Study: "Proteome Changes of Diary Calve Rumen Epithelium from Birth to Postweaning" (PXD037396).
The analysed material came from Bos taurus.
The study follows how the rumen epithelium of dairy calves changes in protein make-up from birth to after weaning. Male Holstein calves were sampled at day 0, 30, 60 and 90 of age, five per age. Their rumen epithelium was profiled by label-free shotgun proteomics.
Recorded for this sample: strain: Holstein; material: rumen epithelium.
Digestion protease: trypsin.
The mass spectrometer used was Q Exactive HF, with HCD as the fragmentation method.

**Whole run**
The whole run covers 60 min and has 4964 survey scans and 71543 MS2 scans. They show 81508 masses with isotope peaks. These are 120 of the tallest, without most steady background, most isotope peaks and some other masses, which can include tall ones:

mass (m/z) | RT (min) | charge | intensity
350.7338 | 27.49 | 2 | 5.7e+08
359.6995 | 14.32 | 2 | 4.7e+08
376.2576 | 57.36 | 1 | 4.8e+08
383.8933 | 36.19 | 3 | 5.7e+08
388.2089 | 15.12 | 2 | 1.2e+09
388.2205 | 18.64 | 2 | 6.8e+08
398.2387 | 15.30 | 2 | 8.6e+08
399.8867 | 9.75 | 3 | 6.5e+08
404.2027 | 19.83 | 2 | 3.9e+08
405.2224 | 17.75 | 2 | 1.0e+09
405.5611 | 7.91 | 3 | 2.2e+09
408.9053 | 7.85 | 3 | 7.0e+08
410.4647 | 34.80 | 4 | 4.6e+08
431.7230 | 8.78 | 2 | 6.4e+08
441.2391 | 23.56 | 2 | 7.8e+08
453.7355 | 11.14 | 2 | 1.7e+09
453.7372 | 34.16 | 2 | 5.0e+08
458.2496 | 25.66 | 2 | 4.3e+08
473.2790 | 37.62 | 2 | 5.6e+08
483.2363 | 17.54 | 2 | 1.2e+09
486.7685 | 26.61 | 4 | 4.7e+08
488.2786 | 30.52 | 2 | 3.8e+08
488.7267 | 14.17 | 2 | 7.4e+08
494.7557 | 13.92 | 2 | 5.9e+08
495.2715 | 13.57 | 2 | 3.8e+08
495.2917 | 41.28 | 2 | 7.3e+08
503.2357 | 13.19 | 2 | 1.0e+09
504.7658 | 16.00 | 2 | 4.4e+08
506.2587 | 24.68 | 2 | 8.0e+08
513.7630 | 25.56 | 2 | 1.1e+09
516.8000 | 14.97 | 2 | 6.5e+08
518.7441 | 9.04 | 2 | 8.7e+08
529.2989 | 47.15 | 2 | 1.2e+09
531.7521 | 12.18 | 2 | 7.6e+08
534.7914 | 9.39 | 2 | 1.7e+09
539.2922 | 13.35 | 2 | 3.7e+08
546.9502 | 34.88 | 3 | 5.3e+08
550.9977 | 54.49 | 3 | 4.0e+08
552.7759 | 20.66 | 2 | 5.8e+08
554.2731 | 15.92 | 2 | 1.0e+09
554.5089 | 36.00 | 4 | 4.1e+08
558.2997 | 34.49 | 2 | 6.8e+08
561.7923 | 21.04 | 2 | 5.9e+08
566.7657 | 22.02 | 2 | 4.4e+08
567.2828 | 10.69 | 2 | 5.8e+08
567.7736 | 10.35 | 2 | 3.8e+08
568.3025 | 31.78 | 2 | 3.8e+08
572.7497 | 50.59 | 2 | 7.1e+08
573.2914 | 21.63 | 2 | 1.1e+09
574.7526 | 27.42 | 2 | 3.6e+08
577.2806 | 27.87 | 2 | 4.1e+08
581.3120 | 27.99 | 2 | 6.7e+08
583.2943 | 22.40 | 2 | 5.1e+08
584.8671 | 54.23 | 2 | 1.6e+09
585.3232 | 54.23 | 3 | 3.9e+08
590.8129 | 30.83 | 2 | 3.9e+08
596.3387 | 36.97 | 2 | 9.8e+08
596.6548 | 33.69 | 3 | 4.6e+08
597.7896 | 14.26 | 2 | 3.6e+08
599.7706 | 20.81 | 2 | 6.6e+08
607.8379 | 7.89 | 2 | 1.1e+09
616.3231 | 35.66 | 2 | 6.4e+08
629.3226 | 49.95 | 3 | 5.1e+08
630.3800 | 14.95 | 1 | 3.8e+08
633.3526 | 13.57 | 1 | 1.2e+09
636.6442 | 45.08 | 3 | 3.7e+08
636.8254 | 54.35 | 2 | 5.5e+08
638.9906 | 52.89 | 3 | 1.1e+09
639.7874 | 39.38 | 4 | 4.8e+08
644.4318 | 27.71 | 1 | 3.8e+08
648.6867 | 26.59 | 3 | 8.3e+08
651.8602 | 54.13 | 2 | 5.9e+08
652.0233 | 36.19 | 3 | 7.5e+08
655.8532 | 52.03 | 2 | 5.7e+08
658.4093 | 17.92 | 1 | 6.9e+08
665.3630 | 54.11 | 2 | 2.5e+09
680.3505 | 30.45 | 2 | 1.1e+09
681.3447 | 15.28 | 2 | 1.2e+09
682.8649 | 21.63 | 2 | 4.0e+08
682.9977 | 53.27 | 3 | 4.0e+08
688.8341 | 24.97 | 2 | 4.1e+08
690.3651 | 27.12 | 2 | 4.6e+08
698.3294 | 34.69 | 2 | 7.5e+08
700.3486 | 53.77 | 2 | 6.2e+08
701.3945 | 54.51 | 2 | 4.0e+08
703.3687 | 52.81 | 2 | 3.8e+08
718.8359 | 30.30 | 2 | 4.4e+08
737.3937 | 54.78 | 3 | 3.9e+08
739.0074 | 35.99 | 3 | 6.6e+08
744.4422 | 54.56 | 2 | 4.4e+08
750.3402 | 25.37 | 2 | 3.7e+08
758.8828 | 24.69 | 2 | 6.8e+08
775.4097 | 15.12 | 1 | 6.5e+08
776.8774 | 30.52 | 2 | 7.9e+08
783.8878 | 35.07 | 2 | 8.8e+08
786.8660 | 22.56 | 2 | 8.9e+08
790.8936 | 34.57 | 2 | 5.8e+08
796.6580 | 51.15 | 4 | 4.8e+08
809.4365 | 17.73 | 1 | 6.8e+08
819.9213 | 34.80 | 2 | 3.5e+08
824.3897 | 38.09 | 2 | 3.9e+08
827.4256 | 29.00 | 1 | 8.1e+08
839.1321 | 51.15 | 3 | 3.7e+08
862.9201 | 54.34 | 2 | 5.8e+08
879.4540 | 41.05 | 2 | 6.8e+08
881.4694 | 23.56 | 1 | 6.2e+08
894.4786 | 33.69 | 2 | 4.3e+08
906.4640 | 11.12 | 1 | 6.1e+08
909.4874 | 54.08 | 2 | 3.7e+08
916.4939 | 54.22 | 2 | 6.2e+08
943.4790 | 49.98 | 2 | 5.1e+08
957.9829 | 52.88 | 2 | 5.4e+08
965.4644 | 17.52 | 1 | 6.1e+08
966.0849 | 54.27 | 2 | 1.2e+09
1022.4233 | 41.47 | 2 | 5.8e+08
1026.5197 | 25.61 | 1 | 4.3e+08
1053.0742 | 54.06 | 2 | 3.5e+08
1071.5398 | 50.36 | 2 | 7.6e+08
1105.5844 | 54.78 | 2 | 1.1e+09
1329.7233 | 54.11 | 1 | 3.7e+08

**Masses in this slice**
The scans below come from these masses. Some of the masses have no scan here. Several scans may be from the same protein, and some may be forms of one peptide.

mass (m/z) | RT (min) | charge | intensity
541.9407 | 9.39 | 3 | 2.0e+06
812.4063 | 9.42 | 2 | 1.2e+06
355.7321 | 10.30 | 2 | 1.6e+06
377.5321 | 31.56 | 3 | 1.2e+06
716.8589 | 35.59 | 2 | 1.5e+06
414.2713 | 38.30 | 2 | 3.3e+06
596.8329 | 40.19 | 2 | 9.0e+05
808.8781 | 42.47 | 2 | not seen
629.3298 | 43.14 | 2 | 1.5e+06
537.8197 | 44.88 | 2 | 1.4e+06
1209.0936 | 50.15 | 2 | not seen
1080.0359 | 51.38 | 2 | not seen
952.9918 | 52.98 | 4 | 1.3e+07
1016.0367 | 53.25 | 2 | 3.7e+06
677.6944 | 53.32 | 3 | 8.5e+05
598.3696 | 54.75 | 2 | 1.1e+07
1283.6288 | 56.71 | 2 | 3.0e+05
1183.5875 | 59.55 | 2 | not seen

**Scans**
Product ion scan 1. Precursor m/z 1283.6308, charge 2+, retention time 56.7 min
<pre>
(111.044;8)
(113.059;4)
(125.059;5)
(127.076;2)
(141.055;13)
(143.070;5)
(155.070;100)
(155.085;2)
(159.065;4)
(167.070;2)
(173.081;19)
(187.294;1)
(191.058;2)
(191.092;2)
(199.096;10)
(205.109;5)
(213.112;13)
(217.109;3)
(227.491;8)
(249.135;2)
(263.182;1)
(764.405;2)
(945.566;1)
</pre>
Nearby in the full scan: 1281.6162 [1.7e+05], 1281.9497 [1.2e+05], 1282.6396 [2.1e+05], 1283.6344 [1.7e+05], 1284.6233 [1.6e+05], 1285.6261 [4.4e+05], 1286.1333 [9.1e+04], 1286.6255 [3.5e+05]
ID: unidentified

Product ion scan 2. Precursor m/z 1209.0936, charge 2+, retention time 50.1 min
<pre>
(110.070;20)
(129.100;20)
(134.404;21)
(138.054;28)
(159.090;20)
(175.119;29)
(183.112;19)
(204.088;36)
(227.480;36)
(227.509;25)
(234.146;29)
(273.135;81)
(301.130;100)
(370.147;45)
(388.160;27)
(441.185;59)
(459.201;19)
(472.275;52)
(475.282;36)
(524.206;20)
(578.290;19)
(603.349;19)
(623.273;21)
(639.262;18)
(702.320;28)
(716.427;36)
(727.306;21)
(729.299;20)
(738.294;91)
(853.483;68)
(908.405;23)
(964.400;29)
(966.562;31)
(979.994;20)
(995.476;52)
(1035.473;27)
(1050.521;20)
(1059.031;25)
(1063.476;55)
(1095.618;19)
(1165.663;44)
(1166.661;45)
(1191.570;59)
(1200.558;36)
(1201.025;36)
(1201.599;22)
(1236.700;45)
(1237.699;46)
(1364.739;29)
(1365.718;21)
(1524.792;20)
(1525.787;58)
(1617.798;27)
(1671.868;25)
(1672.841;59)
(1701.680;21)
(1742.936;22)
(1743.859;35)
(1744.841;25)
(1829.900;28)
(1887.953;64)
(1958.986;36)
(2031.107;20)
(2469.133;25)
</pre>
ID: NWSAAGSAFC[Carbamidomethyl]QAAQ[Deamidated]LHLQLQSK
Estimated probability: 98%
Protein: a variant or close relative of Alpha-soluble NSF attachment protein (NAPA, P81125)
Peaks accounted for:
- 301.130: b2
- 273.135: a2
- 853.483: y7
- 1887.953: y17
- 1672.841: y14
- 441.185: b4-H2O
- 1525.787: y13
- 1237.699: y11
- 1166.661: y10
- 370.147: b3-H2O
- 716.427: y6
- 1200.558: p-NH3++
- 475.282: y4
- 1958.986: y18
- 1743.859: y15
- 966.562: y8
- 234.146: y2
- 388.160: b3
- 1059.031: y20++
- 727.306: b8-H2O
- 979.994: y18++
- 110.070: Imm-H
- 159.090: Imm-W
- 1050.521: y20-NH3++
- 1095.618: y9
- 459.201: b4
- 603.349: y5

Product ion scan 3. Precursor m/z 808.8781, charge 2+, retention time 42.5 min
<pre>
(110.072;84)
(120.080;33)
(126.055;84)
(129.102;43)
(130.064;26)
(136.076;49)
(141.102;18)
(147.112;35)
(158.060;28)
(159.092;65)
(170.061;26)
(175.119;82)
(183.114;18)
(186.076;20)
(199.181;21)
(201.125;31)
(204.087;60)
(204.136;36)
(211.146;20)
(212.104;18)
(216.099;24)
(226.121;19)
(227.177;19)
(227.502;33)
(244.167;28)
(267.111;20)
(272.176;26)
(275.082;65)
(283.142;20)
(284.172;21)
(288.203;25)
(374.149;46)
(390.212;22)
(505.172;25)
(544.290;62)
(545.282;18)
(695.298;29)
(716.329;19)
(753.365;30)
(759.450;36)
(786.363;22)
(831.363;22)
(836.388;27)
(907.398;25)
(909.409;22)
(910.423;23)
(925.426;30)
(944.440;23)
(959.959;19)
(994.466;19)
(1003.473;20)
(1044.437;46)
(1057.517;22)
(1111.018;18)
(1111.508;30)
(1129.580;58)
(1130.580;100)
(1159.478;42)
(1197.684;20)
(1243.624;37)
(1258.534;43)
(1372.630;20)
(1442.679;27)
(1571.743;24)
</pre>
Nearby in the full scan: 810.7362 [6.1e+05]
ID: C[Carbamidomethyl]NVWILDGDPYHK
Estimated probability: 99%
Protein: Dynein light intermediate chain (DYNC1LI1, Q2KII9)
Peaks accounted for:
- 110.072: Imm-H
- 159.092: Imm-W
- 275.082: b2
- 544.290: y4
- 136.076: Imm-Y
- 374.149: b3
- 129.102: y1-H2O
- 1243.624: y10
- 147.112: y1
- 944.440: y8
- 831.363: y7
- 1057.517: y9
- 284.172: y2
- 716.329: y6

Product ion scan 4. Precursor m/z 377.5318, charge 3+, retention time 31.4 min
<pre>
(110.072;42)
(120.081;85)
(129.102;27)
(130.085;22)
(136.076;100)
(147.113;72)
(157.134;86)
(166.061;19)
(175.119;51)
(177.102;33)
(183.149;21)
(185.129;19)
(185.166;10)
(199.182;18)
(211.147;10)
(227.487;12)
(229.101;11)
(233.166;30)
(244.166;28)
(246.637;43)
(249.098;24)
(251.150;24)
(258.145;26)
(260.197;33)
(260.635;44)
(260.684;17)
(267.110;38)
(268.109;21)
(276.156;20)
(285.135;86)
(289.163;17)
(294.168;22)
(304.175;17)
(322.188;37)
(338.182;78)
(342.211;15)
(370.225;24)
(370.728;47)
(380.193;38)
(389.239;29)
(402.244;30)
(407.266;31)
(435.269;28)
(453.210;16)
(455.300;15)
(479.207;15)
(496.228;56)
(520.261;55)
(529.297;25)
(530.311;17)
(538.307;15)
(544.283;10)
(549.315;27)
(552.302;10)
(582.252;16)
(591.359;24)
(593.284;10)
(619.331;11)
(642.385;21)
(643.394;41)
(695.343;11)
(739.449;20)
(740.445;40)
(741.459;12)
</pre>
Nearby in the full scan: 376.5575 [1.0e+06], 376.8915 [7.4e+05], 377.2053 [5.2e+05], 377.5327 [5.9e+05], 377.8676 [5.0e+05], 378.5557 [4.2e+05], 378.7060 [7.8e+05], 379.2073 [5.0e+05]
ID: FHPNPMFLK
Estimated probability: 99%
Protein: Glutathione S-transferase (GSTM1, A4IFG0)
Peaks accounted for:
- 285.135: b2
- 120.081: Imm-F
- 147.113: y1
- 496.228: b4
- 110.072: Imm-H
- 260.197: y2
- 407.266: y3
- 129.102: y1-H2O
- 130.085: y1-NH3
- 538.307: y4
- 479.207: b4-NH3
- 593.284: b5

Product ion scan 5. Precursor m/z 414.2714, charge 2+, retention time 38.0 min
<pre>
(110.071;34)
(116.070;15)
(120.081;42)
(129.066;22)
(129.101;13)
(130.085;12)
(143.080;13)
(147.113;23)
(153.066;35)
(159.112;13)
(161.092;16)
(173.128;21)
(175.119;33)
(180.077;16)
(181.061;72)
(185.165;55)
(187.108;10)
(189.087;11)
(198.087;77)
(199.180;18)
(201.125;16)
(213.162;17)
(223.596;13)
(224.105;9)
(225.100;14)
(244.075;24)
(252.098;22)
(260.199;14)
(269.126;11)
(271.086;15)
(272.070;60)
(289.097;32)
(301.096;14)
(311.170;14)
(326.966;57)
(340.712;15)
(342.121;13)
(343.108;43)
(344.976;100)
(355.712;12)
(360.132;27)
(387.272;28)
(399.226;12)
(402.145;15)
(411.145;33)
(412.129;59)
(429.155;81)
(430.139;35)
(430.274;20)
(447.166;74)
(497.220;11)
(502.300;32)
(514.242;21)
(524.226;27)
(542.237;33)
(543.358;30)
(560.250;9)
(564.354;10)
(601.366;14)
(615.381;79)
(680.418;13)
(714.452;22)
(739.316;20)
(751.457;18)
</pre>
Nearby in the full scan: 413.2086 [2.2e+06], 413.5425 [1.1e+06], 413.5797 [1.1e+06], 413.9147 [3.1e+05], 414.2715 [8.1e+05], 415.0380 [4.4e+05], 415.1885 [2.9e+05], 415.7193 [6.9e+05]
ID: IVIDLVR
Estimated probability: 50%
Other contenders: LVIDVIR (prob. 25%); none of these (prob. 25%)
Peaks accounted for under the best match:
- 615.381: y5
- 185.165: a2
- 175.119: y1
- 502.300: y4
- 387.272: y3
- 714.452: y6
- 213.162: b2
Apparently also in the isolation window: STISVAHLLAAR, charge 3, m/z 413.58; its peaks: b2 189.087, y4 430.274, y5 543.358, y6 680.418, y7 751.457

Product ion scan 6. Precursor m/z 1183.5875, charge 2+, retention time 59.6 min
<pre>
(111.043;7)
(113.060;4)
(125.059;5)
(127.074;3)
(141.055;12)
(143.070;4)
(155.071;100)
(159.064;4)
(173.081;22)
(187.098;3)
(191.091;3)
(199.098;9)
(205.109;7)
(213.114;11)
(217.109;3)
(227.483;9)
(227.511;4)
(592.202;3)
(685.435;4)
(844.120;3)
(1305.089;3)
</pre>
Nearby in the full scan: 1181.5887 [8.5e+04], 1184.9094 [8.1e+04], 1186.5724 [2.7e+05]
ID: none found

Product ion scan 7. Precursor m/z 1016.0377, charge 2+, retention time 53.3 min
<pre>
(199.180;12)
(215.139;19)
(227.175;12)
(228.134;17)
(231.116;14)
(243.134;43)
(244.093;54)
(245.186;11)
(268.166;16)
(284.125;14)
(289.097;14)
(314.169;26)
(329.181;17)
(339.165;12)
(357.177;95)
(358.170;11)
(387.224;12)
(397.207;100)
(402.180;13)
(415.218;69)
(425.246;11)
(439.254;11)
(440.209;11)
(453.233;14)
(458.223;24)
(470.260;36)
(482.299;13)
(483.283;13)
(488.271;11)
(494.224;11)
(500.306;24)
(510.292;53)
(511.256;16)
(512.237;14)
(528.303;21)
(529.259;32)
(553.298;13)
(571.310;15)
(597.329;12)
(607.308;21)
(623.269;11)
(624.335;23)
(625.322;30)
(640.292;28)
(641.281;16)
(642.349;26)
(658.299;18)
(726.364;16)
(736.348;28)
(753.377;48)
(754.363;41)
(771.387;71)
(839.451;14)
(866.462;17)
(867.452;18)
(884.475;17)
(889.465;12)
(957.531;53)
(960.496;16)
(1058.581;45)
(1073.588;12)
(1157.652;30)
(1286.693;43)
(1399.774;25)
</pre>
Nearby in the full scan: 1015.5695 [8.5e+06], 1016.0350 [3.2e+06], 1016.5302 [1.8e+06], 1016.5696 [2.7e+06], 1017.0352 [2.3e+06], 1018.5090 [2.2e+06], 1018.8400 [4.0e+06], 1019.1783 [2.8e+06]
ID: VMIC[Carbamidomethyl]QLEVTPATSLEALR
Estimated probability: 90%
Protein: Ribokinase (RBKS, A0AAA9S900)
Peaks accounted for:
- 957.531: y9
- 1058.581: y10
- 1286.693: y12
- 470.260: y9-H2O++
- 1157.652: y11
- 1399.774: y13
- 231.116: b2

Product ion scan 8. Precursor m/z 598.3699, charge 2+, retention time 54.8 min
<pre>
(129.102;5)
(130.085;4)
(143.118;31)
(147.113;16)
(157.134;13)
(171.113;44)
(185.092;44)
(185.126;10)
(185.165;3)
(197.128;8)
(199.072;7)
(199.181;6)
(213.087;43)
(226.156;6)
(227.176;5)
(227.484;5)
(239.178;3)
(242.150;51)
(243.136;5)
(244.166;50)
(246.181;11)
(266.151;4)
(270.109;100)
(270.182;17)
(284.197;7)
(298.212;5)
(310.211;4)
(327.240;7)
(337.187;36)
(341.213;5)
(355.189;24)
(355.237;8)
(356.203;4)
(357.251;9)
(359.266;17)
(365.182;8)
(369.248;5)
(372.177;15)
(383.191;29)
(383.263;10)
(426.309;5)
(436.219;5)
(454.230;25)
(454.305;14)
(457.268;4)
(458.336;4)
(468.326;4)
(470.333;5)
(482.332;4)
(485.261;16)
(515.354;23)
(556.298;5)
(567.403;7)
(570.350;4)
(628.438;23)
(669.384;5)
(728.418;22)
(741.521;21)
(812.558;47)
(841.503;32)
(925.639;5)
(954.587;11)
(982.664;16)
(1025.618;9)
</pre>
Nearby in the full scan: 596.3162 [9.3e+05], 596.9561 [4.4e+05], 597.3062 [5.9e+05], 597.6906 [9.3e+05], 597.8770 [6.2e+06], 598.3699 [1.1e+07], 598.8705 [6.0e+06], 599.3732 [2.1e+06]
ID: GLALLEELLPK
Estimated probability: 99%
Protein: Mitochondrial fission 1 protein (FIS1, Q3T0I5)
Peaks accounted for:
- 242.150: b3
- 244.166: y2
- 171.113: b2
- 841.503: y7
- 143.118: a2
- 728.418: y6
- 147.113: y1
- 485.261: LLEE internal
- 372.177: LEE internal
- 954.587: y8
- 1025.618: y9
- 357.251: y3
- 355.237: b4
- 327.240: a4
- 226.156: y2-H2O
- 129.102: y1-H2O
- 298.212: LAL internal
- 470.333: y4
- 356.203: y6-NH3++
- 130.085: y1-NH3

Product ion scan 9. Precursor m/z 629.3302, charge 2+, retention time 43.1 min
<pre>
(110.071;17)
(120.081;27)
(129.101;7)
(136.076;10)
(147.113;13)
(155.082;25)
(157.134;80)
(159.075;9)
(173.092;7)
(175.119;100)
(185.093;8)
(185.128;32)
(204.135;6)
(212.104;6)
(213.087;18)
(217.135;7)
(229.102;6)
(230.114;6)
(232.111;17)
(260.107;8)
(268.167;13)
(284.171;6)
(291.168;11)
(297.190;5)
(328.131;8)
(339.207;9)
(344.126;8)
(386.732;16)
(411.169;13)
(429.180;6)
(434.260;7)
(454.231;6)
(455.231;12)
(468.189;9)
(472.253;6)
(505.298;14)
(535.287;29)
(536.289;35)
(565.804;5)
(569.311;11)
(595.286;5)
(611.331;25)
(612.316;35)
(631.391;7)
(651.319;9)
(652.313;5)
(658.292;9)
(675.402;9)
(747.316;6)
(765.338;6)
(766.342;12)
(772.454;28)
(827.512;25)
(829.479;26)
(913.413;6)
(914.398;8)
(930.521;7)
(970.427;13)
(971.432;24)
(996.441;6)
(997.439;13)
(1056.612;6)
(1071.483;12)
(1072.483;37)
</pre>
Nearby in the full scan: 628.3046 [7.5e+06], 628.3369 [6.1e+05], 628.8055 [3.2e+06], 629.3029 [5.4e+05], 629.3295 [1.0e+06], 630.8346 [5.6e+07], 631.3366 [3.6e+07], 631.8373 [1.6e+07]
ID: C[Pyro-carbamidomethyl]LATGPGIASTVK
Estimated probability: 70%
Other contenders: none of these (prob. 30%)
Protein: Filamin B (FLNB, E1BKX7), if the peptide is right
Peaks accounted for:
- 772.454: y8
- 829.479: y9
- 386.732: y8++
- 505.298: y5
- 147.113: y1
- 411.169: b4-H2O
- 468.189: b5-H2O
- 675.402: y7
- 328.131: b3
- 129.101: y1-H2O
- 930.521: y10
- 434.260: y4
- 229.102: a2
- 429.180: b4

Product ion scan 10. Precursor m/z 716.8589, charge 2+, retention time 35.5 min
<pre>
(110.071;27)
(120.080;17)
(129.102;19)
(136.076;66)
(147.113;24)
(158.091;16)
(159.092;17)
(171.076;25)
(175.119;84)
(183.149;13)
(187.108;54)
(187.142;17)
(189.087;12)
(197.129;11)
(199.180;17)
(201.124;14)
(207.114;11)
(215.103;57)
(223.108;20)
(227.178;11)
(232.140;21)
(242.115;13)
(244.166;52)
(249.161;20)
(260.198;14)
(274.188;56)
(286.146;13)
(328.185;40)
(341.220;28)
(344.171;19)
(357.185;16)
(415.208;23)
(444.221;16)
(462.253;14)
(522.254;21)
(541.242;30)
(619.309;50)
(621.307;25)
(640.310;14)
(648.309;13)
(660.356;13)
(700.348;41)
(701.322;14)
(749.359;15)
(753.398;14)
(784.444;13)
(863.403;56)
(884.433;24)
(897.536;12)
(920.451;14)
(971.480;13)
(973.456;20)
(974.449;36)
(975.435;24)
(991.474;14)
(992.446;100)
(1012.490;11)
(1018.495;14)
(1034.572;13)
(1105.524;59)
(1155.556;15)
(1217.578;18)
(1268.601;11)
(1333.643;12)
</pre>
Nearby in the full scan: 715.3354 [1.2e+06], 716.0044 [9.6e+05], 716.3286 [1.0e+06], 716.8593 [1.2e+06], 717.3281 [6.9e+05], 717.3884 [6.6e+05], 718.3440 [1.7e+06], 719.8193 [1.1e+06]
ID: VDILENQTMDVR
Estimated probability: 99%
Protein: Glutathione S-transferase (GSTM1, A4IFG0)
Peaks accounted for:
- 992.446: y8
- 175.119: y1
- 1105.524: y9
- 215.103: b2
- 863.403: y7
- 274.188: y2
- 187.108: a2
- 328.185: b3
- 974.449: y8-H2O
- 621.307: y5
- 158.091: y1-NH3
- 749.359: y6
- 1333.643: y11

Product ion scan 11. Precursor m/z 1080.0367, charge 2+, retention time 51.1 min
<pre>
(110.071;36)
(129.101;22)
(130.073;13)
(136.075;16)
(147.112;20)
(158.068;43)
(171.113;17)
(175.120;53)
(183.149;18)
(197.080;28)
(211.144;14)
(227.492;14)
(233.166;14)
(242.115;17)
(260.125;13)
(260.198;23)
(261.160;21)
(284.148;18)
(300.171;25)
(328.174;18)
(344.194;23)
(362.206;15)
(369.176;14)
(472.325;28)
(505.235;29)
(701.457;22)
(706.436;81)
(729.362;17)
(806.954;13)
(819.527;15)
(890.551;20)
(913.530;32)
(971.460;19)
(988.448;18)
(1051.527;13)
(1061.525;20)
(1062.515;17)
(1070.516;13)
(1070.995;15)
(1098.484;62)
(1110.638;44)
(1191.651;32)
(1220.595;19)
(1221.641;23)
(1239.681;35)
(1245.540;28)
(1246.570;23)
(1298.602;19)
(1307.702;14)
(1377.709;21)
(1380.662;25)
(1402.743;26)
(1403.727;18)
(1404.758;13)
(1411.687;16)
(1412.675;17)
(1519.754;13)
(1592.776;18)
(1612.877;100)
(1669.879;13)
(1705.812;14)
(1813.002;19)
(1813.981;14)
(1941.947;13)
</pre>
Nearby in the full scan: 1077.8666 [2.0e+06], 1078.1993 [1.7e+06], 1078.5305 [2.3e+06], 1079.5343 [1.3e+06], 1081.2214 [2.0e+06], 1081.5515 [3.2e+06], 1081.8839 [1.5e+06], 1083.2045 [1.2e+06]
ID: LWYC[Carbamidomethyl]DLHQEPN[Deamidated]GITGILK at M+1
Estimated probability: 50%
Other contenders: none of these (prob. 50%)
Protein: Prolyl endopeptidase (PREP, Q9XTA2), if the peptide is right
Peaks accounted for:
- 1098.484: b8-H2O
- 110.071: Imm-H
- 913.530: y9
- 1245.540: b9
- 300.171: b2
- 260.198: y2
- 701.457: y7
- 129.101: y1-H2O
- 147.112: y1
- 136.075: Imm-Y
- 1307.702: y12

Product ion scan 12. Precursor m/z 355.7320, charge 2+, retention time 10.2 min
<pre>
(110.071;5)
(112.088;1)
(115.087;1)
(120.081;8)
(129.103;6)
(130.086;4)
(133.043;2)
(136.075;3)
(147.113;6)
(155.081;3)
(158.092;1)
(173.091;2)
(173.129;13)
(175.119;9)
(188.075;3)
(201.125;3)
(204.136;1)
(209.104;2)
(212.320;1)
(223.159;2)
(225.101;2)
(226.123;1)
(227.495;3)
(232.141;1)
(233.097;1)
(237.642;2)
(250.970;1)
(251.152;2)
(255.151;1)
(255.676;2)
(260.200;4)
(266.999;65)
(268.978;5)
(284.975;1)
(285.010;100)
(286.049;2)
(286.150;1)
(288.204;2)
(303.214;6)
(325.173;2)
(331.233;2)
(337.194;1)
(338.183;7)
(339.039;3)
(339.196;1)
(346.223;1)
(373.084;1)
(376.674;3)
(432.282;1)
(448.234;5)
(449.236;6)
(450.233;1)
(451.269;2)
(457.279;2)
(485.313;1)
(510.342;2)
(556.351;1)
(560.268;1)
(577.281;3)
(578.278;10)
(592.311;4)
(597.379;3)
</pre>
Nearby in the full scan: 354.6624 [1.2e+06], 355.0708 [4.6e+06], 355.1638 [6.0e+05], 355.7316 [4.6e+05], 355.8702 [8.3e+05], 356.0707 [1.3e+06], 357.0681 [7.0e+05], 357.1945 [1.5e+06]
ID: KPGPALK
Estimated probability: 90%
Protein: Paired like homeobox 2A (PHOX2A, F1MIH1)
Peaks accounted for:
- 129.103: y1-H2O
- 147.113: y1
- 260.200: y2
- 130.086: y1-NH3
- 451.269: b5
- 331.233: y3
- 485.313: y5

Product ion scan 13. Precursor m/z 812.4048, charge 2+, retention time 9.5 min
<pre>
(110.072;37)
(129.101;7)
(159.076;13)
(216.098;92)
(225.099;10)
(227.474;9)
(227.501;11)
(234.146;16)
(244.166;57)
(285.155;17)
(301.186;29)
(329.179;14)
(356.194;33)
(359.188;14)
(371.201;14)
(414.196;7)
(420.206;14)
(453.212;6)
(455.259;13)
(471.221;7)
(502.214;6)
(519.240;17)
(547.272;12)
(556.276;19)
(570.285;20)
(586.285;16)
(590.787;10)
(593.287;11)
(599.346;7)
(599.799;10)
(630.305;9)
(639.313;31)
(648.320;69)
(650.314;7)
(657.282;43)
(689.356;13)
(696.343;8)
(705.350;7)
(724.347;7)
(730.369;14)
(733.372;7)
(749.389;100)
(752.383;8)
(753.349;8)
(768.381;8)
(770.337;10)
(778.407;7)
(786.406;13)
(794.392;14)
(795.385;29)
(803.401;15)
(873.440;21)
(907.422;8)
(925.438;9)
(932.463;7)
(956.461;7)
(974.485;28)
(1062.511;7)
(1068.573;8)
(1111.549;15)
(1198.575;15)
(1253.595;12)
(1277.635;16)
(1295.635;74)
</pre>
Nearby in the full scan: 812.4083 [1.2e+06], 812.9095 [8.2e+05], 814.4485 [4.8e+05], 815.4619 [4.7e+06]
ID: SAGLPSHTSSISQHSK
Estimated probability: 99%
Protein: Alpha-ketoglutarate dehydrogenase component 4 (KGD4, P82908)
Peaks accounted for:
- 216.098: b3
- 1295.635: y12
- 648.320: y12++
- 110.072: Imm-H
- 639.313: y12-H2O++
- 301.186: a4
- 974.485: y9
- 873.440: y8
- 556.276: y10++
- 234.146: y2
- 586.285: y5
- 1277.635: y12-H2O
- 1198.575: y11
- 803.401: p-H2O++
- 1111.549: y10
- 329.179: b4
- 371.201: y3
- 786.406: y7
- 159.076: b2
- 547.272: y10-H2O++
- 1253.595: b13
- 599.799: y11++
- 590.787: y11-H2O++
- 225.099: SH internal
- 925.438: b10
- 696.343: y13-NH3++
- 907.422: b10-H2O
- 956.461: y9-H2O
- 733.372: y14++
- 129.101: y1-H2O
- 650.314: b7

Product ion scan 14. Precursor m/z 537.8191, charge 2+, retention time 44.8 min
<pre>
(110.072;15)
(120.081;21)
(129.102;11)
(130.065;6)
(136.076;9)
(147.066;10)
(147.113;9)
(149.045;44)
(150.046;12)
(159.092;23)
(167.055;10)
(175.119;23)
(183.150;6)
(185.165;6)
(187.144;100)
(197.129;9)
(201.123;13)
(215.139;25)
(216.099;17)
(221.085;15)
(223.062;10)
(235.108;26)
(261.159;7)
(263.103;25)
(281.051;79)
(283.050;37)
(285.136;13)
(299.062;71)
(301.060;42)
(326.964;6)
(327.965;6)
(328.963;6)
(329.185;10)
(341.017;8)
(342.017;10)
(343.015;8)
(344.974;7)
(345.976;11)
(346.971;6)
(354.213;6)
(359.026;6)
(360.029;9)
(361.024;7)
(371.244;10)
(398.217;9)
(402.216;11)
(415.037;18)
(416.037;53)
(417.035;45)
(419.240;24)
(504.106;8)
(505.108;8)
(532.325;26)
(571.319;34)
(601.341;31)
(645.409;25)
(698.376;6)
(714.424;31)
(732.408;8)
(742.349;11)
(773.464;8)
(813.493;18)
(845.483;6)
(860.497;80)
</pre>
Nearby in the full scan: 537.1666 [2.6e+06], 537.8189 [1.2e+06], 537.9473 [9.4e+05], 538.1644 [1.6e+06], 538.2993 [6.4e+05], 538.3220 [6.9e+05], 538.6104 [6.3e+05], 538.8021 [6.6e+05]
ID: TISQIIPFR
Estimated probability: 99%
Protein: Ribosomal L1 domain-containing protein 1 (RSL1D1, A4FV97)
Peaks accounted for:
- 187.144: a2
- 860.497: y7
- 532.325: y4
- 645.409: y5
- 215.139: b2
- 419.240: y3
- 175.119: y1
- 120.081: Imm-F
- 402.216: y3-NH3
- 197.129: b2-H2O
- 773.464: y6

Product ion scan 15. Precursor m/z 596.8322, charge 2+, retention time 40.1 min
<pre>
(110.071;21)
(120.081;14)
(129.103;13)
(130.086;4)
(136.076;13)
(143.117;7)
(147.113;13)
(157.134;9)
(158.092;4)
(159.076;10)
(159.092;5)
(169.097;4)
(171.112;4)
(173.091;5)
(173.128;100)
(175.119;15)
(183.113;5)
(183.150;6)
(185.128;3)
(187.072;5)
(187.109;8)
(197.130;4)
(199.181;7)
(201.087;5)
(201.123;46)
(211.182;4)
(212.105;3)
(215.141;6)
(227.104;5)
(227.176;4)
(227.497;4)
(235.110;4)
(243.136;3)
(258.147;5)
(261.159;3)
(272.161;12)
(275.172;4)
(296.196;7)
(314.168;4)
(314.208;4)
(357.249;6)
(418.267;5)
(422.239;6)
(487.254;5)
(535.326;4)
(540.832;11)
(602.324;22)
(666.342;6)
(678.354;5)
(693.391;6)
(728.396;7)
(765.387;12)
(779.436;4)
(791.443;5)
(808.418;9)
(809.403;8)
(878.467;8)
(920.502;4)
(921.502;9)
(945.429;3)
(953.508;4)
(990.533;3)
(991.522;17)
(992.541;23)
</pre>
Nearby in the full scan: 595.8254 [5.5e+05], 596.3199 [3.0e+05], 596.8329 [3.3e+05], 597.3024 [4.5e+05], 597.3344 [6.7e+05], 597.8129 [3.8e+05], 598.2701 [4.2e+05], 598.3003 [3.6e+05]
ID: TVALDGTLFQK
Estimated probability: 99%
Protein: Structural maintenance of chromosomes protein 1A (SMC1A, O97593)
Peaks accounted for:
- 173.128: a2
- 201.123: b2
- 992.541: y9
- 120.081: Imm-F
- 147.113: y1
- 129.103: y1-H2O
- 272.161: b3
- 159.076: GT internal
- 157.134: AL-CO internal
- 808.418: y7
- 921.502: y8
- 143.117: VA-CO internal
- 693.391: y6
- 422.239: y3
- 258.147: y2-NH3
- 183.113: b2-H2O
- 275.172: y2
- 171.112: VA internal
- 130.086: y1-NH3
- 535.326: y4
- 261.159: LF internal
- 185.128: AL internal

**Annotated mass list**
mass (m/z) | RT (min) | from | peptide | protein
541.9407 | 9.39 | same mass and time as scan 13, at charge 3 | SAGLPSHTSSISQHSK | KGD4
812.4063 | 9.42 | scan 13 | SAGLPSHTSSISQHSK | KGD4
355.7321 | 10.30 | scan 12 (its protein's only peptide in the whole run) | KPGPALK | PHOX2A (rests on one peptide)
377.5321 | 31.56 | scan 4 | FHPNPMFLK | GSTM1
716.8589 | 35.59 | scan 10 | VDILENQTMDVR | GSTM1
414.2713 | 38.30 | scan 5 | IVIDLVR (only a guess) | -
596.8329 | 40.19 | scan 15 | TVALDGTLFQK | SMC1A
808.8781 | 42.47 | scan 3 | C[Carbamidomethyl]NVWILDGDPYHK | DYNC1LI1
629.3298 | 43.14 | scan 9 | C[Pyro-carbamidomethyl]LATGPGIASTVK (uncertain) | FLNB, if the peptide is right
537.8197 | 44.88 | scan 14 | TISQIIPFR | RSL1D1
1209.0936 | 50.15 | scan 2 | NWSAAGSAFC[Carbamidomethyl]QAAQ[Deamidated]LHLQLQSK | a variant or close relative of NAPA
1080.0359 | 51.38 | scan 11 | LWYC[Carbamidomethyl]DLHQEPN[Deamidated]GITGILK at M+1 (uncertain) | PREP, if the peptide is right
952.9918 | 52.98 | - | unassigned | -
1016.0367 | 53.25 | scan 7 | VMIC[Carbamidomethyl]QLEVTPATSLEALR | RBKS
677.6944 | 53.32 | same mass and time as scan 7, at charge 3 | VMIC[Carbamidomethyl]QLEVTPATSLEALR | RBKS
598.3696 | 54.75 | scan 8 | GLALLEELLPK | FIS1
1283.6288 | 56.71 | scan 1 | unassigned | -
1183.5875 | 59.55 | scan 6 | unassigned | -

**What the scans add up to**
- Scans 4 and 10: 2 peptides of Glutathione S-transferase (GSTM1, A4IFG0). These scans cover residues 97-108 and 203-211 of its 218 residues.